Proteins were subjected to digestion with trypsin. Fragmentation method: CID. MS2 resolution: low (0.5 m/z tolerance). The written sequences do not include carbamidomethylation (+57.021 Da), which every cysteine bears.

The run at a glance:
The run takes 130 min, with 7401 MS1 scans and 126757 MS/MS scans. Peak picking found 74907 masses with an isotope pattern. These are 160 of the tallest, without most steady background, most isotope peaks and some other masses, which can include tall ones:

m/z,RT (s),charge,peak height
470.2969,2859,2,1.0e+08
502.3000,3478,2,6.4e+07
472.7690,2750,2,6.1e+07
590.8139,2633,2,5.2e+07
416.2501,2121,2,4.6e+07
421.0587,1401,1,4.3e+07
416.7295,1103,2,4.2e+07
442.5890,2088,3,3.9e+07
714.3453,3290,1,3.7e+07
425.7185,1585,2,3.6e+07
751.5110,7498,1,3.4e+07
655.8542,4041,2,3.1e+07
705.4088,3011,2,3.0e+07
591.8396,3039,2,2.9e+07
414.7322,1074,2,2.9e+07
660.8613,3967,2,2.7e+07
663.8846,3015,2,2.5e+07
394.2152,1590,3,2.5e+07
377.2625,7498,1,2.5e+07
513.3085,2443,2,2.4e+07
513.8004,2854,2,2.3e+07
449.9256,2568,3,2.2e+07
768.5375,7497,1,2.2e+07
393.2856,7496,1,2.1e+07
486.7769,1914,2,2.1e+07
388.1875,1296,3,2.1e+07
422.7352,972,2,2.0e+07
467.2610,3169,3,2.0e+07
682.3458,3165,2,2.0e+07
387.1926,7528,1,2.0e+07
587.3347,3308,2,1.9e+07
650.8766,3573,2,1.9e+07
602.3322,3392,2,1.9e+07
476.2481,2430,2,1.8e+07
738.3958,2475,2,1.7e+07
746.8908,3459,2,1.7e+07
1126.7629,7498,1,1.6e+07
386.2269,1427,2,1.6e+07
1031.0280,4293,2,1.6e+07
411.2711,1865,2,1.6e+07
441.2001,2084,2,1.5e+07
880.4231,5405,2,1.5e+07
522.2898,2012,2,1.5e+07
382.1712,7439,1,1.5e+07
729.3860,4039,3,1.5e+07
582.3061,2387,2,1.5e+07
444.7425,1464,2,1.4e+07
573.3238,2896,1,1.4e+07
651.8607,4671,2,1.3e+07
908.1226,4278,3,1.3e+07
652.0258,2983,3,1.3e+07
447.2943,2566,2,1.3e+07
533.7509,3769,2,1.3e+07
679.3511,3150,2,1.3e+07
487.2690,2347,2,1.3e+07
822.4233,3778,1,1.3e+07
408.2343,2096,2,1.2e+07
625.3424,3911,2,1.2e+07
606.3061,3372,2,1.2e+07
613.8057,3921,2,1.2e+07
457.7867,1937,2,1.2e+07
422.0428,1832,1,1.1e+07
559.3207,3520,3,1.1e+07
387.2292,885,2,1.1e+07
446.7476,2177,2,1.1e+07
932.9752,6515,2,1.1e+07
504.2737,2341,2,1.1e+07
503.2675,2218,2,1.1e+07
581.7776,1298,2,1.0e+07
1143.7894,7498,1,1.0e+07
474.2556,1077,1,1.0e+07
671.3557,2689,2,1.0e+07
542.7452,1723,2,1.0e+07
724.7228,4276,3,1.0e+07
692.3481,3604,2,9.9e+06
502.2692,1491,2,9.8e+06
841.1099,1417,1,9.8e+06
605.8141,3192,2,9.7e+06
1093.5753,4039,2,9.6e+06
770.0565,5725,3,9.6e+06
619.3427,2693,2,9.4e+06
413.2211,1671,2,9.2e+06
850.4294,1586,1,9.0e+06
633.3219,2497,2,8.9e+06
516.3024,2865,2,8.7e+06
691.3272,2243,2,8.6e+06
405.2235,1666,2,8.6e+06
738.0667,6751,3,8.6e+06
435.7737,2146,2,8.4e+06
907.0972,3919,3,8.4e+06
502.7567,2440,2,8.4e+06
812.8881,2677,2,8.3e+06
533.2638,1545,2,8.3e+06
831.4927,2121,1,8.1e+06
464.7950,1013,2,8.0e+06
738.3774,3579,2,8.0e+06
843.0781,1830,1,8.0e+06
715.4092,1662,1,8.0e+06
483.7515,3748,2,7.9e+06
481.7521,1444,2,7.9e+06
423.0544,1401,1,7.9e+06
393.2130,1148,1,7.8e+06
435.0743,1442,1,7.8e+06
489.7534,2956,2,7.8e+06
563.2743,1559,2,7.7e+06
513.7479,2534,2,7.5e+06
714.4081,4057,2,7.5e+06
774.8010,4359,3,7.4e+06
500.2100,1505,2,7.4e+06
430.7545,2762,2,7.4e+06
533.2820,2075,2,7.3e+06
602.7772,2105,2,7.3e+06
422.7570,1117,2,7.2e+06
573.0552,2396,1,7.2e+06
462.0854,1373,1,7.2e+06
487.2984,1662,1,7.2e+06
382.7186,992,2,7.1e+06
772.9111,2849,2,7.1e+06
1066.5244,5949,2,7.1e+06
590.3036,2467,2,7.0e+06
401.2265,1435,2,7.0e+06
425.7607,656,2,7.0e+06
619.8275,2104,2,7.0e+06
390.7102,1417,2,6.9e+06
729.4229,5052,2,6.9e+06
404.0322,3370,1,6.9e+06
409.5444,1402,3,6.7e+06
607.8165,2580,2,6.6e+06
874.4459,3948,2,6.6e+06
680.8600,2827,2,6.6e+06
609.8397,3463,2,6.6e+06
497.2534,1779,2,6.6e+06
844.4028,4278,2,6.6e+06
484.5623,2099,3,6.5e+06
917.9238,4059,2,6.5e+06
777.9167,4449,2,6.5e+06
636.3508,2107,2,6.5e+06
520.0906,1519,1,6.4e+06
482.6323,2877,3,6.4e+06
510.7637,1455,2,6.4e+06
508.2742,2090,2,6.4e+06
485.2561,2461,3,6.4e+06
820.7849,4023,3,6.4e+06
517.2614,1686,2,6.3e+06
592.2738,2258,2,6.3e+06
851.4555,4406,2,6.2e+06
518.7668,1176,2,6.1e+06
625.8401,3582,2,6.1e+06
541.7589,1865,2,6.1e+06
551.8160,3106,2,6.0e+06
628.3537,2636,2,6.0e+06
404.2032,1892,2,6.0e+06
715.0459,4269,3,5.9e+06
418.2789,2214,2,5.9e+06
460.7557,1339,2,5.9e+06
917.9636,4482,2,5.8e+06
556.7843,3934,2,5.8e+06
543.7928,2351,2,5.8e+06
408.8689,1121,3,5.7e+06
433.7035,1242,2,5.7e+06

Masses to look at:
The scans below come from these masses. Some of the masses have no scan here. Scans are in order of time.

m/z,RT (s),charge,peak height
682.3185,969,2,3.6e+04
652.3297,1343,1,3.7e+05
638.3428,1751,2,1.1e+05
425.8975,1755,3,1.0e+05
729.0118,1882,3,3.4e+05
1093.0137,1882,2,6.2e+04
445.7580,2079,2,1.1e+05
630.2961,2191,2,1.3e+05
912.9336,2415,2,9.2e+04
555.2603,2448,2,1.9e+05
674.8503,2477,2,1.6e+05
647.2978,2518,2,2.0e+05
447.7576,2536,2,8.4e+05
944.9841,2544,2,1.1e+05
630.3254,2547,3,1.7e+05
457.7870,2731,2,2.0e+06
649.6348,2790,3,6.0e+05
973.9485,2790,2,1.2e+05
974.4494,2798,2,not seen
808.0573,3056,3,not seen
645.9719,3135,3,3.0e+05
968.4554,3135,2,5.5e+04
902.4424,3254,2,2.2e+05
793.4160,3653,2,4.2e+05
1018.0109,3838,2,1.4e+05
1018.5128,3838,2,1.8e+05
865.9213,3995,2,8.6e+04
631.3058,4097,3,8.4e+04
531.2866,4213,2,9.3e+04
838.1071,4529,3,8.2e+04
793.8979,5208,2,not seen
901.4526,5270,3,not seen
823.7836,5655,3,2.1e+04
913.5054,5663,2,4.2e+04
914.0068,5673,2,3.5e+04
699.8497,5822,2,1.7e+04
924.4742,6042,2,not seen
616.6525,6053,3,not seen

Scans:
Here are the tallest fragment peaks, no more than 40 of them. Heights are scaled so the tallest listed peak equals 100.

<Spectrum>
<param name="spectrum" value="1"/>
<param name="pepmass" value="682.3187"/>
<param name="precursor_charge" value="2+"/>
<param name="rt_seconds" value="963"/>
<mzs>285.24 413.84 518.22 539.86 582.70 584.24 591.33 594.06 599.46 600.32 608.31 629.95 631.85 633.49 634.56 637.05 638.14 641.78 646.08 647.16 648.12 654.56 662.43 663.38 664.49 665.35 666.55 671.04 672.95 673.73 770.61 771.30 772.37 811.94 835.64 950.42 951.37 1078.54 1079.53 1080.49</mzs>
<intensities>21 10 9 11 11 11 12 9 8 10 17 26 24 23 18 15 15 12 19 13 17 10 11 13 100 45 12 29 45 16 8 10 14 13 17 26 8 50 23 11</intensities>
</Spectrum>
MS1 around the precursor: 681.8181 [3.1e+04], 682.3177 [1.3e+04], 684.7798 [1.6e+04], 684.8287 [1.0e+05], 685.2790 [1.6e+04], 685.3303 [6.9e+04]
Peptide candidates:
* FHKDEDSELSR at M+1: firm, 99%
Labelled peaks:
- 591.33: y5
- 950.42: y8 +DED
- 1078.54: y9 +K
- 539.86: y9²⁺
- 608.31: y10²⁺ +H
- 285.24: b2 +FH
- 772.37: b6
- 672.95: parent-H2O²⁺
- 951.37: y8 iso1
- 1079.53: y9 iso1

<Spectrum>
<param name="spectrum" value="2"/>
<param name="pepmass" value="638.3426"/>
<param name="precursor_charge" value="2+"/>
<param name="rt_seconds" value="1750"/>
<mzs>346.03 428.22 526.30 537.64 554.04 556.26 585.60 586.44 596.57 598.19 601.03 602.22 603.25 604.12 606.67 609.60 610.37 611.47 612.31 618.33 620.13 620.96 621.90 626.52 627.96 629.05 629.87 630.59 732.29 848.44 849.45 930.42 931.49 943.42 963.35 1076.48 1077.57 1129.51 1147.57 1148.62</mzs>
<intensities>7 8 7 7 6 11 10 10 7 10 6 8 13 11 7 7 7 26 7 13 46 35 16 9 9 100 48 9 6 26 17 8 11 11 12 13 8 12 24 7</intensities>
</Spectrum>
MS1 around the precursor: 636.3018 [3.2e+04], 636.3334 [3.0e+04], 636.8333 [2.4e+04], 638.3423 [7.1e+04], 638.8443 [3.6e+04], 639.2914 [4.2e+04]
Peptide candidates:
* KALDTEGIDSVK: firm, 99%
Labelled peaks:
- 618.33: y6
- 848.44: y8 +TE
- 963.35: y9 +D
- 1076.48: y10 +L
- 1147.57: y11 +A
- 428.22: b4
- 943.42: b9
- 1129.51: b11 +SV
- 629.05: parent-H2O²⁺
- 849.45: y8 iso1
- 1077.57: y10 iso1
- 1148.62: y11 iso1

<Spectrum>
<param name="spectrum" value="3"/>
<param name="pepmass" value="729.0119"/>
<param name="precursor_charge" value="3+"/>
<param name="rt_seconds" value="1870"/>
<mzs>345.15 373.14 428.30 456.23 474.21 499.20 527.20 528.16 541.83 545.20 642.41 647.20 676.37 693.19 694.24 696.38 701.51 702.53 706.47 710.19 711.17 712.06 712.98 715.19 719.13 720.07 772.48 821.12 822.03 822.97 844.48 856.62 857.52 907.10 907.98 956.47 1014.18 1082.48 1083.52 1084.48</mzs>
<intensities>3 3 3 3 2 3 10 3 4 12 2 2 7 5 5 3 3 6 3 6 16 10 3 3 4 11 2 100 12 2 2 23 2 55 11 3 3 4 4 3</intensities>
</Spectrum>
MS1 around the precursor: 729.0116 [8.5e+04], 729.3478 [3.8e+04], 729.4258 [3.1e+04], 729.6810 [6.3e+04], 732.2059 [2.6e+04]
Peptide candidates:
* ASDVTAPGGGALSGGSRPGEGGGDR: good, 90%
Labelled peaks:
- 647.20: y7
- 772.48: y18²⁺
- 821.12: y19²⁺ +P
- 856.62: y20²⁺ +A
- 907.10: y21²⁺ +T
- 956.47: y22²⁺ +V
- 1014.18: y23²⁺ +D
- 373.14: b4
- 474.21: b5 +T
- 545.20: b6 +A
- 499.20: b12²⁺
- 456.23: b5-H2O
- 527.20: b6-H2O
- 528.16: b6-H2O iso1

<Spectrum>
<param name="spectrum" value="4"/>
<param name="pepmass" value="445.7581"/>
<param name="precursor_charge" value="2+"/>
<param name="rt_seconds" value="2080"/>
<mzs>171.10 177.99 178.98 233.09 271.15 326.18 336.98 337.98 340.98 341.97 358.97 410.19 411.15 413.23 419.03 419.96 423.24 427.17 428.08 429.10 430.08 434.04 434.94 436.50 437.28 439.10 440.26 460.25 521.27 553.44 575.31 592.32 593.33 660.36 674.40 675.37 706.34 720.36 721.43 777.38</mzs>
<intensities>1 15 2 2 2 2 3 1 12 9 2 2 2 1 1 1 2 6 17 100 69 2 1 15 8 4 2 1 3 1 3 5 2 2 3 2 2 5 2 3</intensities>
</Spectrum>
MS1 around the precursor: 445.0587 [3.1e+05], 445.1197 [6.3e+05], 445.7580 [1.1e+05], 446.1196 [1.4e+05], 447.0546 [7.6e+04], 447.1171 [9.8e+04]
Peptide candidates:
* LGGAAAFVGK: good, 90%
Labelled peaks:
- 521.27: y5
- 592.32: y6 +A
- 720.36: y8 +GA
- 777.38: y9 +G
- 575.31: y6-NH3
- 436.50: parent-H2O²⁺
- 593.33: y6 iso1
- 721.43: y8 iso1

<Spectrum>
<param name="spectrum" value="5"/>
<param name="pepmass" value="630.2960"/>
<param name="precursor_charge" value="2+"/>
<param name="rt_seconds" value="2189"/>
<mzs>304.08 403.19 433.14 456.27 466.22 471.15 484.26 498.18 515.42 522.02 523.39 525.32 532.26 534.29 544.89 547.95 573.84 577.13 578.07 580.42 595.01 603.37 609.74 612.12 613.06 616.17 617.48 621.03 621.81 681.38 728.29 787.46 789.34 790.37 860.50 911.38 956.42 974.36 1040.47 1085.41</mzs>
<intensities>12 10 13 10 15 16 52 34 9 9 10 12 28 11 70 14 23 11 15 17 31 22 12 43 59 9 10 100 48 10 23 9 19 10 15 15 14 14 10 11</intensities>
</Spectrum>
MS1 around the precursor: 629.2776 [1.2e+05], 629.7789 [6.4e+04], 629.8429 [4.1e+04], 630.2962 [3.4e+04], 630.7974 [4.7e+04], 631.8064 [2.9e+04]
Peptide candidates:
* (+42.01)-ATANADAAEVER: firm, 99%
Labelled peaks:
- 304.08: y2 +ER
- 403.19: y3 +V
- 532.26: y4 +E
- 603.37: y5 +A
- 789.34: y7 +DA
- 860.50: y8 +A
- 974.36: y9 +N
- 523.39: y10²⁺ +A
- 573.84: y11²⁺ +T
- 471.15: b5
- 728.29: b8 +DAA
- 956.42: b10 +EV
- 1085.41: b11 +E
- 621.03: parent-H2O²⁺
- 790.37: y7 iso1

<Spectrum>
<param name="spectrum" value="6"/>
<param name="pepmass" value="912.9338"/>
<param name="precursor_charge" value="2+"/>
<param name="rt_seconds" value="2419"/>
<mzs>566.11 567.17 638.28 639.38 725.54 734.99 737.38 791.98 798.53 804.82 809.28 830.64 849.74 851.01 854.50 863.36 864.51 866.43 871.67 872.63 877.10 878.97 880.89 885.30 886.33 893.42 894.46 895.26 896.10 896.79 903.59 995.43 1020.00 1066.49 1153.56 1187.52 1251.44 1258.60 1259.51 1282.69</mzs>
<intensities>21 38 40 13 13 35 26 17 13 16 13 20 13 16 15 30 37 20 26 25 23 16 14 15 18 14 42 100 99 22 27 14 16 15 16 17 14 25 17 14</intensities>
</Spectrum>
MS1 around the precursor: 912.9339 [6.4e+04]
Peptide candidates:
* IAETQESAEEVATYQR: firm, 99%
Labelled peaks:
- 567.17: y4
- 638.28: y5 +A
- 737.38: y6 +V
- 866.43: y7 +E
- 995.43: y8 +E
- 1066.49: y9 +A
- 1153.56: y10 +S
- 1282.69: y11 +E
- 1187.52: b11
- 1258.60: b12 +A
- 639.38: y5 iso1
- 1259.51: b12 iso1

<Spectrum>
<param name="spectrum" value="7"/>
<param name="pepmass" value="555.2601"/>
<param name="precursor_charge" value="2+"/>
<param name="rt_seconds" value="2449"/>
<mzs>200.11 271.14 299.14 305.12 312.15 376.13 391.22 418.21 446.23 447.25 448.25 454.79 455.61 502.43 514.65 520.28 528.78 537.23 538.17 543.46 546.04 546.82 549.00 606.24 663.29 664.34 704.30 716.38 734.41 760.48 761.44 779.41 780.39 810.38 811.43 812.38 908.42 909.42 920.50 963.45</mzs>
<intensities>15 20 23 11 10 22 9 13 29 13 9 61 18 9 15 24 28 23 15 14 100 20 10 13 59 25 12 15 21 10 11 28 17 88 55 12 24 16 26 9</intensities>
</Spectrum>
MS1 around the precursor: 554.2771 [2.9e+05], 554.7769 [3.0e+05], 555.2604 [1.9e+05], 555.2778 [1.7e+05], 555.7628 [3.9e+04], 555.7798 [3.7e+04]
Peptide candidates:
* (+42.01)-M(+15.99)DASATVATGK: good, 95%
Labelled peaks:
- 734.41: y8
- 920.50: y10 +DA
- 963.45: b10
- 305.12: b2 or y3
- 376.13: b3 or y4
- 716.38: y8-H2O or b7-H2O
- 546.04: parent-H2O²⁺

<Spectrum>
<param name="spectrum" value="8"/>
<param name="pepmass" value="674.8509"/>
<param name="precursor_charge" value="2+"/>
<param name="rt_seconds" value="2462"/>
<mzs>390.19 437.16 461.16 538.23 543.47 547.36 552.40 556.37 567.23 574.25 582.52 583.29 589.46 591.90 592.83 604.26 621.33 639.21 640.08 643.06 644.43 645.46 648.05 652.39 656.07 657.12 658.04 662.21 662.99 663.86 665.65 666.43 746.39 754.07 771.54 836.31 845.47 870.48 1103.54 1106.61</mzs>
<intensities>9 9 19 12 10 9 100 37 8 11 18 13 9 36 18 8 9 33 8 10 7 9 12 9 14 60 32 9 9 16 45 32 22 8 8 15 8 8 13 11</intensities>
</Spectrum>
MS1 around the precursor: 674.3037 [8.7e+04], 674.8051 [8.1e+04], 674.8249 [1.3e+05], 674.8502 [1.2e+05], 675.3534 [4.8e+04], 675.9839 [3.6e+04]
Peptide candidates:
* EISSSVTAIANEK: firm, 99%
Labelled peaks:
- 390.19: y3 +NEK
- 461.16: y4 +A
- 574.25: y5 +I
- 645.46: y6 +A
- 746.39: y7 +T
- 845.47: y8 +V
- 1106.61: y11 +SSS
- 870.48: b9-H2O
- 665.65: parent-H2O²⁺

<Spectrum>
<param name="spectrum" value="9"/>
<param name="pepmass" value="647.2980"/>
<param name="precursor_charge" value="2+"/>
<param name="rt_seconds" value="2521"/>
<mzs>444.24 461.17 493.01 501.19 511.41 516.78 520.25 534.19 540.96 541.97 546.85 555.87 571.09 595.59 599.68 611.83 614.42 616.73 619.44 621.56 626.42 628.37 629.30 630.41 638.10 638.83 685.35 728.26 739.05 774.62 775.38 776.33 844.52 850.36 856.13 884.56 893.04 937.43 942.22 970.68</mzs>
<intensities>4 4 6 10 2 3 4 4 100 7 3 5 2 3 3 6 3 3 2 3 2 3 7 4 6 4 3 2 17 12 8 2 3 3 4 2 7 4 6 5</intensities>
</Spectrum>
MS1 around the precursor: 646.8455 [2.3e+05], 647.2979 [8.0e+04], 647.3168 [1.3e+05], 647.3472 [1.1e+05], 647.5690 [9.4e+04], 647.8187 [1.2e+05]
Peptide candidates:
* EYLCNLGPDGR: good, 90%
Labelled peaks:
- 444.24: y4
- 501.19: y5 +G
- 614.42: y6 +L
- 850.36: b7

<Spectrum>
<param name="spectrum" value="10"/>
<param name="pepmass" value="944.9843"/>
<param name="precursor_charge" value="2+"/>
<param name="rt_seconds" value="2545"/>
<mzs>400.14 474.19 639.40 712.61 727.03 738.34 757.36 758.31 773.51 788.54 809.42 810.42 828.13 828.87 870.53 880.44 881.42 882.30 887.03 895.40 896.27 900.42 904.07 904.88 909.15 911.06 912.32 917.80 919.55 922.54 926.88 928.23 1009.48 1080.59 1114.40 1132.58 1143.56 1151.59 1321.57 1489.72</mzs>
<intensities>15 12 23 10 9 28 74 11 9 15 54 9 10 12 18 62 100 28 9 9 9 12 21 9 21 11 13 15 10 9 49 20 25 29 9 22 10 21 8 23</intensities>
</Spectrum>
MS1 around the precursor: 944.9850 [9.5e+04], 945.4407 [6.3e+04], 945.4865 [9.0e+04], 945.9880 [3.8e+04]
Peptide candidates:
* (+42.01)-SQPAAAAVAAQPQGQAPAGR: good, 90%
Labelled peaks:
- 400.14: y4
- 881.42: y9
- 1009.48: y10 +Q
- 1080.59: y11 +A
- 1151.59: y12 +A
- 1321.57: y14 +AV
- 738.34: b8
- 809.42: b9 +A
- 880.44: b10 +A
- 1489.72: b16
- 639.40: b7 or y7-NH3
- 810.42: b9 iso1
- 882.30: y9 iso1

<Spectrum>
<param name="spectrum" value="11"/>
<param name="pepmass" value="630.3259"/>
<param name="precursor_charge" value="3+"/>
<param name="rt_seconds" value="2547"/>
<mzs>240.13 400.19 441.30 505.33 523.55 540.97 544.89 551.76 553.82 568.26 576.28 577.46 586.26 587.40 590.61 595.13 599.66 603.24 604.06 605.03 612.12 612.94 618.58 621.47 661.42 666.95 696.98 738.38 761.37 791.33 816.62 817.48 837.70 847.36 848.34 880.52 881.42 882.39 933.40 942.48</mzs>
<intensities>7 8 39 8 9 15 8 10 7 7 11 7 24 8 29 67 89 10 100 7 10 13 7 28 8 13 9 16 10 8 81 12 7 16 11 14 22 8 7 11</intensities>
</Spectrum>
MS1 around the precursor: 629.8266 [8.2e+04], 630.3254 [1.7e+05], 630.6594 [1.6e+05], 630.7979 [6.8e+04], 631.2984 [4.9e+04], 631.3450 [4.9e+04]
The same neutral mass as scan 10, at another charge and at about the same time. The peaks in common include scan 10's b8, y4 and y9.
Peptide candidates:
* (+42.01)-SQPAAAAVAAQPQGQAPAGR: good, 90%
Labelled peaks:
- 400.19: y4
- 599.66: y6 +QA
- 881.42: y9 +PQG
- 540.97: y11²⁺ +AQ
- 576.28: y12²⁺ +A
- 661.42: y14²⁺ +AV
- 696.98: y15²⁺ +A
- 816.62: y18²⁺ +PAA
- 568.26: b6
- 738.38: b8 +AV
- 240.13: b2-H2O
- 621.47: b7-H2O
- 791.33: b9-H2O
- 880.52: b10 or y19²⁺
- 882.39: y9 iso1

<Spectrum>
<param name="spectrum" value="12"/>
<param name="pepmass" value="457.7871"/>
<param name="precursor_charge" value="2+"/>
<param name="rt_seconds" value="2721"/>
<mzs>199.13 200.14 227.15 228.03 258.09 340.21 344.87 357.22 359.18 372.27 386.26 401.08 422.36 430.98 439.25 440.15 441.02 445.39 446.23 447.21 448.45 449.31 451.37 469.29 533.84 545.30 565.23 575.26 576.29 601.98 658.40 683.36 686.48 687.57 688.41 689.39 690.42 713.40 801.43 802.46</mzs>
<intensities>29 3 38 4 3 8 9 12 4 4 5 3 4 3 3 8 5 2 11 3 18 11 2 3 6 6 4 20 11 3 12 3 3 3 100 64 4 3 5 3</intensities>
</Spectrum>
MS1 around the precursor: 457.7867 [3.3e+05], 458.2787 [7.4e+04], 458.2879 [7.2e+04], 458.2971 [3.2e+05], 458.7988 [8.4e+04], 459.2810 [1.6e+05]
Peptide candidates:
* ILLESAIR: good, 85%
Labelled peaks:
- 359.18: y3 +AIR
- 446.23: y4 +S
- 575.26: y5 +E
- 688.41: y6 +L
- 344.87: y6²⁺
- 801.43: y7 +L
- 227.15: b2 +IL
- 340.21: b3 +L
- 469.29: b4 +E
- 451.37: b4-H2O
- 199.13: a2
- 447.21: y4 iso1
- 802.46: y7 iso1

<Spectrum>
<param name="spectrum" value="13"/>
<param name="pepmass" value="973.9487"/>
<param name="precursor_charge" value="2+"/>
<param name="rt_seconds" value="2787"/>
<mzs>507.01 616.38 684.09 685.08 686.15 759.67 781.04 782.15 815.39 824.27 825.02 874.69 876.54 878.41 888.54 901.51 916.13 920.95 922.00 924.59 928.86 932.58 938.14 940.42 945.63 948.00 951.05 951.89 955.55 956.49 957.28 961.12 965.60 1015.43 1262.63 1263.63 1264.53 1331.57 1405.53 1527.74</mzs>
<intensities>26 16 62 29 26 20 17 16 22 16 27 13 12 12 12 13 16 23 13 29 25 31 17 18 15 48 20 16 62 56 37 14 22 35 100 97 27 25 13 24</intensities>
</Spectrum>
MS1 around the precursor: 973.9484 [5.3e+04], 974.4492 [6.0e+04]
Peptide candidates:
* WLEICDDNREPVGESK: good, 90%
Labelled peaks:
- 616.38: y6
- 901.51: y8 +RE
- 1015.43: y9 +N
- 1405.53: y12 +CDD
- 932.58: b7
- 1331.57: b10 +NRE
- 1527.74: b12 +PV

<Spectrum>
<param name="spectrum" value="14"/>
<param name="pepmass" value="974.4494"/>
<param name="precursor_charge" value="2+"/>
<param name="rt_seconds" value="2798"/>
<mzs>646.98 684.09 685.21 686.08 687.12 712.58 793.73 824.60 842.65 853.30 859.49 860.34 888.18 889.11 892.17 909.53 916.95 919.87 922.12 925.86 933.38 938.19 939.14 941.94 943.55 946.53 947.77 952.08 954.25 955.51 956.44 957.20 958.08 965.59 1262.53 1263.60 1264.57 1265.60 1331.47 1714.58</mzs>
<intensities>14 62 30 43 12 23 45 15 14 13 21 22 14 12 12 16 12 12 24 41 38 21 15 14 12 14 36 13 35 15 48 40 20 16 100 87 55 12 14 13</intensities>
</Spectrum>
Peptide candidates:
* WLEICDDNREPVGESK at M+1: tentative, 55%
Labelled peaks:
- 824.60: y14²⁺
- 1331.47: b10

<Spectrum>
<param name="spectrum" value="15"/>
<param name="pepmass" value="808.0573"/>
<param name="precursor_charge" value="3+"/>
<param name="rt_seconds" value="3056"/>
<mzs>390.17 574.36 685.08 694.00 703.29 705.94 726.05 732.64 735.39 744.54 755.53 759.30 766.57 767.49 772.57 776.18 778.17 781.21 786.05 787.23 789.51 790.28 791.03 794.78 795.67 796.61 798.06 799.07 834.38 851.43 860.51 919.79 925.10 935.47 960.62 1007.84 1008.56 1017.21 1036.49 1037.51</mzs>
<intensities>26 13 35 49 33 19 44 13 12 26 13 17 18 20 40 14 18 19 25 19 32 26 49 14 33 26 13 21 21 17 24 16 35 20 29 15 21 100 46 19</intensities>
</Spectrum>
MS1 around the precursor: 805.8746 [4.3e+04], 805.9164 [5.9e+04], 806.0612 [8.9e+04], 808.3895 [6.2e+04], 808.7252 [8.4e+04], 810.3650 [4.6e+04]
Peptide candidates:
* IGRPATTGADMDTVTTMEAINEK: good, 90%
Labelled peaks:
- 390.17: y3 +NEK
- 574.36: y5 +AI
- 703.29: y6 +E
- 834.38: y7 +M
- 935.47: y8 +T
- 1036.49: y9 +T
- 694.00: b14²⁺
- 744.54: b15²⁺ +T
- 794.78: b16²⁺ +T
- 860.51: b17²⁺ +M
- 925.10: b18²⁺ +E
- 960.62: b19²⁺ +A
- 1017.21: b20²⁺ +I
- 735.39: b15-H2O²⁺
- 786.05: b16-H2O²⁺
- 851.43: b17-H2O²⁺
- 1037.51: y9 iso1

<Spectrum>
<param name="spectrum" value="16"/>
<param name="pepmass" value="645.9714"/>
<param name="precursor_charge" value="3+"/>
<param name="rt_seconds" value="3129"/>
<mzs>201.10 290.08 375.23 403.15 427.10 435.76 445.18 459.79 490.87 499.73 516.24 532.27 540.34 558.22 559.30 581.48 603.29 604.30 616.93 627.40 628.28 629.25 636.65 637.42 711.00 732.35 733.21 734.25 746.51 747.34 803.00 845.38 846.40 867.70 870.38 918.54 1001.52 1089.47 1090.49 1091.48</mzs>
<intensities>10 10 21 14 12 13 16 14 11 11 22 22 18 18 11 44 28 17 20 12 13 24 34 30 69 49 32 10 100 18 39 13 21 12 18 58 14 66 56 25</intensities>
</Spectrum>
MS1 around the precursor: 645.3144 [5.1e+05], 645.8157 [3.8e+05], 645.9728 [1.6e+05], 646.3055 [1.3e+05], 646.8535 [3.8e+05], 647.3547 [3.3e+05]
Peptide candidates:
* DSEIAMGAYQPYHLANR: firm, 99%
Labelled peaks:
- 870.38: y7
- 435.76: y7²⁺
- 499.73: y8²⁺ +Q
- 581.48: y9²⁺ +Y
- 616.93: y10²⁺ +A
- 711.00: y12²⁺ +MG
- 746.51: y13²⁺ +A
- 803.00: y14²⁺ +I
- 867.70: y15²⁺ +E
- 445.18: b4
- 516.24: b5 +A
- 732.35: b13²⁺
- 427.10: b4-H2O
- 629.25: b6-H2O

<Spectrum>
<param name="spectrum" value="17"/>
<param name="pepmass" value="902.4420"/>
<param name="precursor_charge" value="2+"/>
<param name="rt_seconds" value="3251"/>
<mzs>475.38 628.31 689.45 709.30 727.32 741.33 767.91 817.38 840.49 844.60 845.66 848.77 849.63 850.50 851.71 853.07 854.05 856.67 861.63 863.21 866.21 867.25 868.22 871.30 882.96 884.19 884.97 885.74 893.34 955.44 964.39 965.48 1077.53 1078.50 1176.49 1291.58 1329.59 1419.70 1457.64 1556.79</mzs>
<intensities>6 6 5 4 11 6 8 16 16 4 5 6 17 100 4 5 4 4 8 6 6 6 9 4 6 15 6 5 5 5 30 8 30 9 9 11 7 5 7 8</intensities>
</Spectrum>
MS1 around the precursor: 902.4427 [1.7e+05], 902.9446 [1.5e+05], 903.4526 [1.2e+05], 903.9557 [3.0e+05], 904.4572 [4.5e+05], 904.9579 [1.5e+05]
Peptide candidates:
* AVVDGADVIDCDVQVTK: firm, 99%
Labelled peaks:
- 475.38: y4
- 689.45: y6 +DV
- 964.39: y8 +DC
- 1077.53: y9 +I
- 1176.49: y10 +V
- 1291.58: y11 +D
- 1419.70: y13 +GA
- 767.91: y14²⁺ +D
- 817.38: y15²⁺ +V
- 628.31: b7
- 727.32: b8 +V
- 840.49: b9 +I
- 955.44: b10 +D
- 1329.59: b13 +CDV
- 1457.64: b14 +Q
- 1556.79: b15 +V
- 709.30: b8-H2O
- 893.34: parent-H2O²⁺
- 965.48: y8 iso1
- 1078.50: y9 iso1

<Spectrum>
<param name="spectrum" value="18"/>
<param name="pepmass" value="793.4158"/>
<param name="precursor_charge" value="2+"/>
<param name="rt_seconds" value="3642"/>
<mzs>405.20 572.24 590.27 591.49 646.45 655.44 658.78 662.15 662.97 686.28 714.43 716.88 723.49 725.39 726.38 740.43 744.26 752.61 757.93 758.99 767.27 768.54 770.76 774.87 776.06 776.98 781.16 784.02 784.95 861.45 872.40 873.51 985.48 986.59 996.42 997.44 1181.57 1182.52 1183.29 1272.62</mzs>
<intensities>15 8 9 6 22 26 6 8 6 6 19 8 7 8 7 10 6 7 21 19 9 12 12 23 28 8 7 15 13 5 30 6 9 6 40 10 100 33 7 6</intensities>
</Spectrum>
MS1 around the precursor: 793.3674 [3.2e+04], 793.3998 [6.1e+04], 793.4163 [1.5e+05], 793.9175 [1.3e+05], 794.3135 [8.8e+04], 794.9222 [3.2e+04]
Peptide candidates:
* YLQPVIFNTYEAK: good, 90%
Labelled peaks:
- 725.39: y6
- 872.40: y7 +F
- 985.48: y8 +I
- 1181.57: y10 +PV
- 655.44: y11²⁺ +Q
- 405.20: b3 +YLQ
- 714.43: b6 +PVI
- 861.45: b7 +F
- 646.45: y11-H2O²⁺
- 873.51: y7 iso1
- 986.59: y8 iso1
- 1182.52: y10 iso1

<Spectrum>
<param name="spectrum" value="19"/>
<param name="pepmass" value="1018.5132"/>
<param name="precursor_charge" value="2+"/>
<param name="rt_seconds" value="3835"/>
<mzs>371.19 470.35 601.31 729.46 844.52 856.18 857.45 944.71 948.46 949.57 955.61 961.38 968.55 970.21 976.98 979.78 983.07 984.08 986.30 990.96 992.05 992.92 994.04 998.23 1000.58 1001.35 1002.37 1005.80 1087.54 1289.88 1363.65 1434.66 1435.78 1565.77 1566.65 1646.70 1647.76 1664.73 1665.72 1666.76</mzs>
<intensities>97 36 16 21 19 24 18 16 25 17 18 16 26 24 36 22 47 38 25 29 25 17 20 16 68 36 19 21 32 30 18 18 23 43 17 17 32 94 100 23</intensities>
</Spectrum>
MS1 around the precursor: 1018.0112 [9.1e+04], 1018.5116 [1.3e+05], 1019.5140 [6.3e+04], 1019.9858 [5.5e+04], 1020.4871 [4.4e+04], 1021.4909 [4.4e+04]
Peptide candidates:
* TQVTIEYLNEDGAMVPVR at M+1: good, 90%
Labelled peaks:
- 371.19: y3 +PVR
- 470.35: y4 +V
- 601.31: y5 +M
- 729.46: y7 +GA
- 844.52: y8 +D
- 1087.54: y10 +NE
- 948.46: b8
- 1434.66: b13
- 1565.77: b14 +M
- 1664.73: b15 +V
- 1646.70: b15-H2O
- 1647.76: b15-NH3
- 1363.65: y12 or b12
- 949.57: b8 iso1
- 1566.65: b14 iso1
- 1665.72: b15 iso1

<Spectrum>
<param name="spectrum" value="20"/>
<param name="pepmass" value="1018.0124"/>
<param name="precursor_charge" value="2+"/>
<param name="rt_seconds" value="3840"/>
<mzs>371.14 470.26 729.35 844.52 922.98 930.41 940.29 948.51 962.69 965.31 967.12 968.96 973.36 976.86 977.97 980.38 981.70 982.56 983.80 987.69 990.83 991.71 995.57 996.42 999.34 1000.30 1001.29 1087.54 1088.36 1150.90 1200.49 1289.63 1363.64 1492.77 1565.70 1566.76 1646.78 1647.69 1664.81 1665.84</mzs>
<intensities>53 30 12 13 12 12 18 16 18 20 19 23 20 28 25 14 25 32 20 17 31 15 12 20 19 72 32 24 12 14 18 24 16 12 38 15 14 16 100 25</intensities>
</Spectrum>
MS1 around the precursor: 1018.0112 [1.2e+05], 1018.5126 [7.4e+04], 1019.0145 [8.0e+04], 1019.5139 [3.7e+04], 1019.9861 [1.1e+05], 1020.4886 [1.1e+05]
Peptide candidates:
* TQVTIEYLNEDGAMVPVR: firm, 99%
Labelled peaks:
- 371.14: y3 +PVR
- 470.26: y4 +V
- 729.35: y7 +GAM
- 844.52: y8 +D
- 973.36: y9 +E
- 1087.54: y10 +N
- 1200.49: y11 +L
- 1492.77: y13 +EY
- 948.51: b8
- 1565.70: b14
- 1664.81: b15 +V
- 930.41: b8-H2O
- 1289.63: b11-NH3
- 1646.78: b15-H2O
- 1647.69: b15-NH3
- 1363.64: y12 or b12
- 1088.36: y10 iso1
- 1566.76: b14 iso1
- 1665.84: b15 iso1

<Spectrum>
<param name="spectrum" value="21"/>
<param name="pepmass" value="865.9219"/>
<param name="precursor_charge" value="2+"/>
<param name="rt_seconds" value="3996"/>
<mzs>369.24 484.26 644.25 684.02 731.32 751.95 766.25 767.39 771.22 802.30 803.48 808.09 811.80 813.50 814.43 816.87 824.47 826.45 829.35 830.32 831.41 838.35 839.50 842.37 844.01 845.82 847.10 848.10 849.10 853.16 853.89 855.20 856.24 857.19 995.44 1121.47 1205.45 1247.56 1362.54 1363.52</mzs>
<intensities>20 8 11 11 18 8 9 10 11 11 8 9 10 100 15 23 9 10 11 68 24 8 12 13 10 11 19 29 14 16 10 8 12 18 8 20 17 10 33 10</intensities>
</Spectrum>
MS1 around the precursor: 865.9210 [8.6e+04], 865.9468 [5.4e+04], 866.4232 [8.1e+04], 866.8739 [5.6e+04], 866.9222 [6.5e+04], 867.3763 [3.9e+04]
Peptide candidates:
* EVLLAGEDWAYDPPR: good, 90%
Labelled peaks:
- 369.24: y3 +PPR
- 484.26: y4 +D
- 1205.45: y10
- 751.95: y13²⁺ +LLA
- 1247.56: b11
- 1362.54: b12 +D
- 995.44: b9-H2O
- 857.19: parent-H2O²⁺
- 1363.52: b12 iso1

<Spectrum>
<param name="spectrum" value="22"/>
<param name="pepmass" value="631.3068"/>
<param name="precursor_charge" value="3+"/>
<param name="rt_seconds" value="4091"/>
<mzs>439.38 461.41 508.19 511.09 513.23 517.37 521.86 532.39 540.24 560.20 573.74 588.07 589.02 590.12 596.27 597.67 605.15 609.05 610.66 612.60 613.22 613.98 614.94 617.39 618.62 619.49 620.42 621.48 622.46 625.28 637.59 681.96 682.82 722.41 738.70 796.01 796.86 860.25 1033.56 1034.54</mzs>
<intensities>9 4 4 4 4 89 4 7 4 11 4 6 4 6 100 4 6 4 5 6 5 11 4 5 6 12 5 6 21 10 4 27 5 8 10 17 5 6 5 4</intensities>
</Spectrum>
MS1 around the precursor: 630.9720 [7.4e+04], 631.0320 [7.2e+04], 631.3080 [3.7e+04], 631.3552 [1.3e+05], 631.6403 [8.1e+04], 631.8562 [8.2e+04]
Peptide candidates:
* N(+0.98)GQDLIWADYGPHYIK at M+1: good, 85%
Labelled peaks:
- 560.20: y4
- 439.38: y7²⁺ +YGP
- 532.39: y9²⁺ +AD
- 681.96: y11²⁺ +IW
- 738.70: y12²⁺ +L
- 796.01: y13²⁺ +D

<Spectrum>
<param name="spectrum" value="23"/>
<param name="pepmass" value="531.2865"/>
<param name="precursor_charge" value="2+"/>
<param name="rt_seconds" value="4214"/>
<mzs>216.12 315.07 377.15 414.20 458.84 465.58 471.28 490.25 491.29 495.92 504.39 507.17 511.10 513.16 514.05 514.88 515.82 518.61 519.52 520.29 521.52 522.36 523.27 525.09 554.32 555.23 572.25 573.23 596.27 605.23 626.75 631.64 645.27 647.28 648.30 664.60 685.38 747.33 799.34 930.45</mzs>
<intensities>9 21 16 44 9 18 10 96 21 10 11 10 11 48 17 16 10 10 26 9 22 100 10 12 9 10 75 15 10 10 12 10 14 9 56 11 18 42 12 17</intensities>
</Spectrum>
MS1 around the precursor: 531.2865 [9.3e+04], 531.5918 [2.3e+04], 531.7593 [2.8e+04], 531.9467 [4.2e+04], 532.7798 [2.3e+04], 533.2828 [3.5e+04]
Peptide candidates:
* TNVVGTLNML: firm, 99%
Labelled peaks:
- 377.15: y3 +NML
- 490.25: y4 +L
- 648.30: y6 +GT
- 747.33: y7 +V
- 216.12: b2 +TN
- 315.07: b3 +V
- 414.20: b4 +V
- 471.28: b5 +G
- 572.25: b6 +T
- 685.38: b7 +L
- 799.34: b8 +N
- 930.45: b9 +M
- 554.32: b6-H2O
- 555.23: b6-NH3
- 522.36: parent-H2O²⁺
- 491.29: y4 iso1

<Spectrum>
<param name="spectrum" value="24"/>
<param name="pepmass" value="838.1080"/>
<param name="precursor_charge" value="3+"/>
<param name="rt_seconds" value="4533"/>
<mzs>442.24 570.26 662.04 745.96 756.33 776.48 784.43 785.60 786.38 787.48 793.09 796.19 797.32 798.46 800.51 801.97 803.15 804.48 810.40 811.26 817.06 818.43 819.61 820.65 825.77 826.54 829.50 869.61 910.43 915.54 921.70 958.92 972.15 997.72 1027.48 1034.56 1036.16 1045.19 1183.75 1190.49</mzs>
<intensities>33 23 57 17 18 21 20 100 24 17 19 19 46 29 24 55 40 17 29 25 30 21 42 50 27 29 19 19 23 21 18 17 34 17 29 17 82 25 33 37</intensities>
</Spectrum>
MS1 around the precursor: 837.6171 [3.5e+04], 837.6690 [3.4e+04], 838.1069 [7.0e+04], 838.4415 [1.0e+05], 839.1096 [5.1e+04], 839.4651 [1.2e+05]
Peptide candidates:
* YDLHSTTPFQPSDILNLQPVVK: good, 90%
Labelled peaks:
- 442.24: y4
- 570.26: y5 +Q
- 797.32: y7 +NL
- 910.43: y8 +L
- 662.04: y12²⁺
- 818.43: b7
- 1190.49: b10 +PFQ
- 801.97: b14²⁺
- 972.15: b17²⁺ +LNL
- 1036.16: b18²⁺ +Q
- 1183.75: b21²⁺ +PVV
- 793.09: b14-H2O²⁺
- 915.54: b16²⁺ or b8
- 798.46: y7 iso1

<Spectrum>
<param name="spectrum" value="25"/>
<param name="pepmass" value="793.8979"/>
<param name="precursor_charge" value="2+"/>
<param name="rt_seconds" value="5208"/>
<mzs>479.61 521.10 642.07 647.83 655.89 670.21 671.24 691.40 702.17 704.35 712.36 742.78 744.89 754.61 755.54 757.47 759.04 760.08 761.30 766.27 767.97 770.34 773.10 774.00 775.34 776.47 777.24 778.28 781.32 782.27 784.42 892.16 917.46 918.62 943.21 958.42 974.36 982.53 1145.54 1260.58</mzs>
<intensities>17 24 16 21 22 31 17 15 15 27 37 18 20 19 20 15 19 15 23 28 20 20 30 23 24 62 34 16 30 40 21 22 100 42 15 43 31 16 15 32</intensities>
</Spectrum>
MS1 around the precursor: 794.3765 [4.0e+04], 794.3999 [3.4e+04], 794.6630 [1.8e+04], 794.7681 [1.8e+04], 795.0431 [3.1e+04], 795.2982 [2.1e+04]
Peptide candidates:
* YYDDLPLWGFIGK: tentative, 50%
* YYDDLPLWGFLGK: speculative, 20%
* YYDDLPIWGFIGK: speculative, 10%
* YYDDLPIWGFLGK: speculative, 10%
I/L variants: identical fragment masses.
Labelled peaks for the leading candidate:
- 521.10: y5
- 917.46: y8 +PLW
- 1145.54: y10 +DL
- 1260.58: y11 +D
- 712.36: y12²⁺ +Y
- 670.21: b5
- 642.07: a5
- 671.24: b5 iso1
- 918.62: y8 iso1

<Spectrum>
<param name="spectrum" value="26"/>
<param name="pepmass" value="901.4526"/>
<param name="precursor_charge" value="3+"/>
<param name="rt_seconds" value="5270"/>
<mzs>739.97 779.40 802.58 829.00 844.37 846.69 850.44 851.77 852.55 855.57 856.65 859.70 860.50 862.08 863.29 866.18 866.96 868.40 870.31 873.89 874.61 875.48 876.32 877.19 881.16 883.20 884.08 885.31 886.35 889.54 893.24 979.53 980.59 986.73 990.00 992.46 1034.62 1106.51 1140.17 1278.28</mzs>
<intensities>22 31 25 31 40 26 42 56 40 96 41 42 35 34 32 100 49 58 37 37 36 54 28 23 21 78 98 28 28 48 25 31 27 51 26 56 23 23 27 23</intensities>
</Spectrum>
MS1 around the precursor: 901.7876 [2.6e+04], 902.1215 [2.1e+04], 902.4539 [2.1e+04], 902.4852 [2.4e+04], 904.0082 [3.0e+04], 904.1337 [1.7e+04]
Peptide candidates:
* LDDCILYVENNPLYAESAVYLVK at M+1: tentative, 60%
Labelled peaks:
- 779.40: y7
- 979.53: y9 +AE
- 855.57: y15²⁺
- 986.73: y17²⁺ +YV
- 893.24: b7
- 992.46: b8 +V
- 862.08: b14²⁺
- 1278.28: b22²⁺

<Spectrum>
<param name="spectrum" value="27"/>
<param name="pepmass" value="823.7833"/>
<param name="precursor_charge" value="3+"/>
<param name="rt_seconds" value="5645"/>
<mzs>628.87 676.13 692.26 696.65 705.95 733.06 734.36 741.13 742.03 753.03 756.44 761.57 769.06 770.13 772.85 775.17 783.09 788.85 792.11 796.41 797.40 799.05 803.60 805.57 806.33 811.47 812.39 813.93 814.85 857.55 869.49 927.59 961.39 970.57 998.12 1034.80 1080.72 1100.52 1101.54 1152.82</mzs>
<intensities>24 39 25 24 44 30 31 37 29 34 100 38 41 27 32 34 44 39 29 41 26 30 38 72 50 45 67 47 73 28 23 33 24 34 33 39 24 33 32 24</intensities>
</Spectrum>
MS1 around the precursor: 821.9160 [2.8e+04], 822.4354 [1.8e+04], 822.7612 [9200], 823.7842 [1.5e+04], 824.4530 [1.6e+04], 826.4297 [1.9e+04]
Peptide candidates:
* HLFDYPVLDLGTGN(+0.98)GLLLQALAK: fair, 65%
Labelled peaks:
- 756.44: y7
- 869.49: y8 +L
- 628.87: y13²⁺
- 676.13: b5
- 1100.52: b9
- 772.85: b14²⁺
- 857.55: b16²⁺ +GL
- 970.57: b18²⁺ +LL
- 1034.80: b19²⁺ +Q
- 792.11: b15-H2O²⁺
- 961.39: b18-H2O²⁺

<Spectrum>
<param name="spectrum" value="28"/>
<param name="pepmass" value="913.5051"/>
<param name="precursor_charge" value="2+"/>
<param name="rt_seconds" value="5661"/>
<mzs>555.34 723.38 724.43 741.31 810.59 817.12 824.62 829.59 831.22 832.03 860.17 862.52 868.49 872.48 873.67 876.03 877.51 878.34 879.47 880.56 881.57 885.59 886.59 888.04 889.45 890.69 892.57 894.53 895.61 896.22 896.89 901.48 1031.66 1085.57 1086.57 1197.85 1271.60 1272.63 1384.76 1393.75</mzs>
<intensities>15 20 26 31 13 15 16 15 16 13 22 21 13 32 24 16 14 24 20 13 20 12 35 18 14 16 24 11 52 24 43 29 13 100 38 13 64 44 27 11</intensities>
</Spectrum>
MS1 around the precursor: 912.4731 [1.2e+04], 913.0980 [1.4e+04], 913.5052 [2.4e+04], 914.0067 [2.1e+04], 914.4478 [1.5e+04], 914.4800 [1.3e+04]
Peptide candidates:
* TNLLLWPVEEIETLR: good, 90%
Labelled peaks:
- 889.45: y7
- 1085.57: y9 +PV
- 1271.60: y10 +W
- 1384.76: y11 +L
- 555.34: b5
- 741.31: b6 +W
- 723.38: b6-H2O
- 724.43: b6-NH3
- 1086.57: y9 iso1
- 1272.63: y10 iso1

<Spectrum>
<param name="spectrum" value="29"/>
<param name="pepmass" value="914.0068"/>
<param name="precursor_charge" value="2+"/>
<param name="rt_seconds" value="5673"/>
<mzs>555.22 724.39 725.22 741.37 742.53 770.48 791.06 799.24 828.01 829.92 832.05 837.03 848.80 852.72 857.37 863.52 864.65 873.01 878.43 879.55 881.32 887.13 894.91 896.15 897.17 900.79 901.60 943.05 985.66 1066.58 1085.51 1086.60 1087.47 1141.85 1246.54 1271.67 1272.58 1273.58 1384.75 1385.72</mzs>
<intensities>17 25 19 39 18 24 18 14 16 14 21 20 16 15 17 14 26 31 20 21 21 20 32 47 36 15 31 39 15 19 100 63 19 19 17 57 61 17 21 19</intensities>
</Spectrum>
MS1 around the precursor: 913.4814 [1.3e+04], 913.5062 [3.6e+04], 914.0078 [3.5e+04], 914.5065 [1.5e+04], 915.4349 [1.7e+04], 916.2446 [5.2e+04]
Peptide candidates:
* TNLLLWPVEEIETLR at M+1: fair, 80%
Labelled peaks:
- 1085.51: y9
- 1271.67: y10 +W
- 1384.75: y11 +L
- 555.22: b5
- 741.37: b6 +W
- 1066.58: b9 +PVE
- 724.39: b6-NH3
- 742.53: b6 iso1
- 1086.60: y9 iso1
- 1385.72: y11 iso1

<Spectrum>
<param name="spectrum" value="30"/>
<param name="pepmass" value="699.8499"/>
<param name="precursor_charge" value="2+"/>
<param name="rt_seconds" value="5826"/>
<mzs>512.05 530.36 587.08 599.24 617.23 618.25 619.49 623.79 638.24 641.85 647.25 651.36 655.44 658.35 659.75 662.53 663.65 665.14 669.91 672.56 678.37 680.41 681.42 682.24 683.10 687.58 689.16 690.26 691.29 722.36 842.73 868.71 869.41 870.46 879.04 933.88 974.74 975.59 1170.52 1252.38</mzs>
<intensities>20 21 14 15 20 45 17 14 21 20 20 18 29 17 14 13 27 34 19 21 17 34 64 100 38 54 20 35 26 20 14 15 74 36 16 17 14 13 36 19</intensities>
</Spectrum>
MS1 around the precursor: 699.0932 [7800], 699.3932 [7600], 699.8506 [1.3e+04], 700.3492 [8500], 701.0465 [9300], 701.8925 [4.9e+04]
Peptide candidates:
* DLDSVFFEIWK: firm, 99%
Labelled peaks:
- 722.36: y5
- 869.41: y6 +F
- 1170.52: y9 +DSV
- 870.46: y6 iso1

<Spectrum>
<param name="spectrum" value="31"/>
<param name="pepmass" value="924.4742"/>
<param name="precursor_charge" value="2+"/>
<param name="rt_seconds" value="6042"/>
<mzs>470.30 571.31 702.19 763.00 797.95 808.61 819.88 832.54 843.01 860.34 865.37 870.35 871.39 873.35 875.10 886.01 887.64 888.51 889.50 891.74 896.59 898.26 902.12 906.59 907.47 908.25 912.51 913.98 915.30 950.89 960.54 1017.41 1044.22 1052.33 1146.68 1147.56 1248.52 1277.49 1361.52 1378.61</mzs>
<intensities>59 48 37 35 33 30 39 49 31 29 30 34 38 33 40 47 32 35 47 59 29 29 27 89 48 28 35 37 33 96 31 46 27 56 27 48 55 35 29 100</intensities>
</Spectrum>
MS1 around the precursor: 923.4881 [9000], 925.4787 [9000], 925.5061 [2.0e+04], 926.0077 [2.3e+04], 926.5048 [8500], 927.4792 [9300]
Peptide candidates:
* SDELDAAWELFTPLLK: good, 90%
Labelled peaks:
- 470.30: y4
- 571.31: y5 +T
- 960.54: y8 +ELF
- 1146.68: y9 +W
- 702.19: b7
- 1017.41: b9 +WE
- 1277.49: b11 +LF
- 1378.61: b12 +T
- 870.35: b8-H2O
- 1361.52: b12-NH3
- 860.34: a8
- 915.30: parent-H2O²⁺

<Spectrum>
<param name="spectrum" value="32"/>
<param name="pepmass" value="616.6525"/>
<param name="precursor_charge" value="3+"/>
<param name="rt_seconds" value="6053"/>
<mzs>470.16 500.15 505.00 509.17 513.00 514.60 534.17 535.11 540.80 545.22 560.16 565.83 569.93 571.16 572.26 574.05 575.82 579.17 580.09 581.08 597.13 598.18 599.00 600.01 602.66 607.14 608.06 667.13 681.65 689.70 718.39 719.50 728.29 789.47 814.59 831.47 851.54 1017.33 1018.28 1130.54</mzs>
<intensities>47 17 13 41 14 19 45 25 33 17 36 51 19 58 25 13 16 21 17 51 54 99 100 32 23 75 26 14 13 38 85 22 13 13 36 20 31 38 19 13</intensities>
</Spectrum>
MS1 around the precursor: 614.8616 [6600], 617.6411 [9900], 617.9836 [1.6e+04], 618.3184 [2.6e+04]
Peptide candidates:
* SDELDAAWELFTPLLK: good, 90%
Labelled peaks:
- 470.16: y4
- 718.39: y6 +FT
- 831.47: y7 +L
- 574.05: y9²⁺ +WE
- 560.16: b5
- 1017.33: b9
- 509.17: b9²⁺
- 1130.54: b10 +L
- 565.83: b10²⁺
- 689.70: b12²⁺ +FT
- 851.54: b15²⁺ +PLL
- 500.15: b9-H2O²⁺
- 719.50: y6 iso1
- 1018.28: b9 iso1

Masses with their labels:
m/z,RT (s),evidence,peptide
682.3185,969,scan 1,FHKDEDSELSR at M+1
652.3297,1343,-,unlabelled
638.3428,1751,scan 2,KALDTEGIDSVK
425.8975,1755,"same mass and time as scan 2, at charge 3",KALDTEGIDSVK
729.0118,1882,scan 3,ASDVTAPGGGALSGGSRPGEGGGDR
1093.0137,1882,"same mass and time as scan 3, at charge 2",ASDVTAPGGGALSGGSRPGEGGGDR
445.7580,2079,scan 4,LGGAAAFVGK
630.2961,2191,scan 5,(+42.01)-ATANADAAEVER
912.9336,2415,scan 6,IAETQESAEEVATYQR
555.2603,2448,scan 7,(+42.01)-M(+15.99)DASATVATGK
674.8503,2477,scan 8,EISSSVTAIANEK
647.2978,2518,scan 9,EYLCNLGPDGR
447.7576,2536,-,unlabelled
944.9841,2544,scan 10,(+42.01)-SQPAAAAVAAQPQGQAPAGR
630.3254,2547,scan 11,(+42.01)-SQPAAAAVAAQPQGQAPAGR
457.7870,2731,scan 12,ILLESAIR
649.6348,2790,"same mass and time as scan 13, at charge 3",WLEICDDNREPVGESK
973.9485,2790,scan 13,WLEICDDNREPVGESK
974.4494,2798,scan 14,WLEICDDNREPVGESK at M+1 (uncertain)
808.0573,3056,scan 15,IGRPATTGADMDTVTTMEAINEK
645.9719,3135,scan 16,DSEIAMGAYQPYHLANR
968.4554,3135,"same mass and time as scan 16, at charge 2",DSEIAMGAYQPYHLANR
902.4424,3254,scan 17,AVVDGADVIDCDVQVTK
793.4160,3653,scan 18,YLQPVIFNTYEAK
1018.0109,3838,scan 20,TQVTIEYLNEDGAMVPVR
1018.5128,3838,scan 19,TQVTIEYLNEDGAMVPVR at M+1
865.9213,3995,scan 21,EVLLAGEDWAYDPPR
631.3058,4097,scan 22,N(+0.98)GQDLIWADYGPHYIK at M+1
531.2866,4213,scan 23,TNVVGTLNML
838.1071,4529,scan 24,YDLHSTTPFQPSDILNLQPVVK
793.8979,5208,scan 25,YYDDLPLWGFIGK (I or L uncertain)
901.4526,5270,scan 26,LDDCILYVENNPLYAESAVYLVK at M+1 (uncertain)
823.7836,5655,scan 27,HLFDYPVLDLGTGN(+0.98)GLLLQALAK (uncertain)
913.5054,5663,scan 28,TNLLLWPVEEIETLR
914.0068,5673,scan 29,TNLLLWPVEEIETLR at M+1 (uncertain)
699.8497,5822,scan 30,DLDSVFFEIWK
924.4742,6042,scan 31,SDELDAAWELFTPLLK
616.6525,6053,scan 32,SDELDAAWELFTPLLK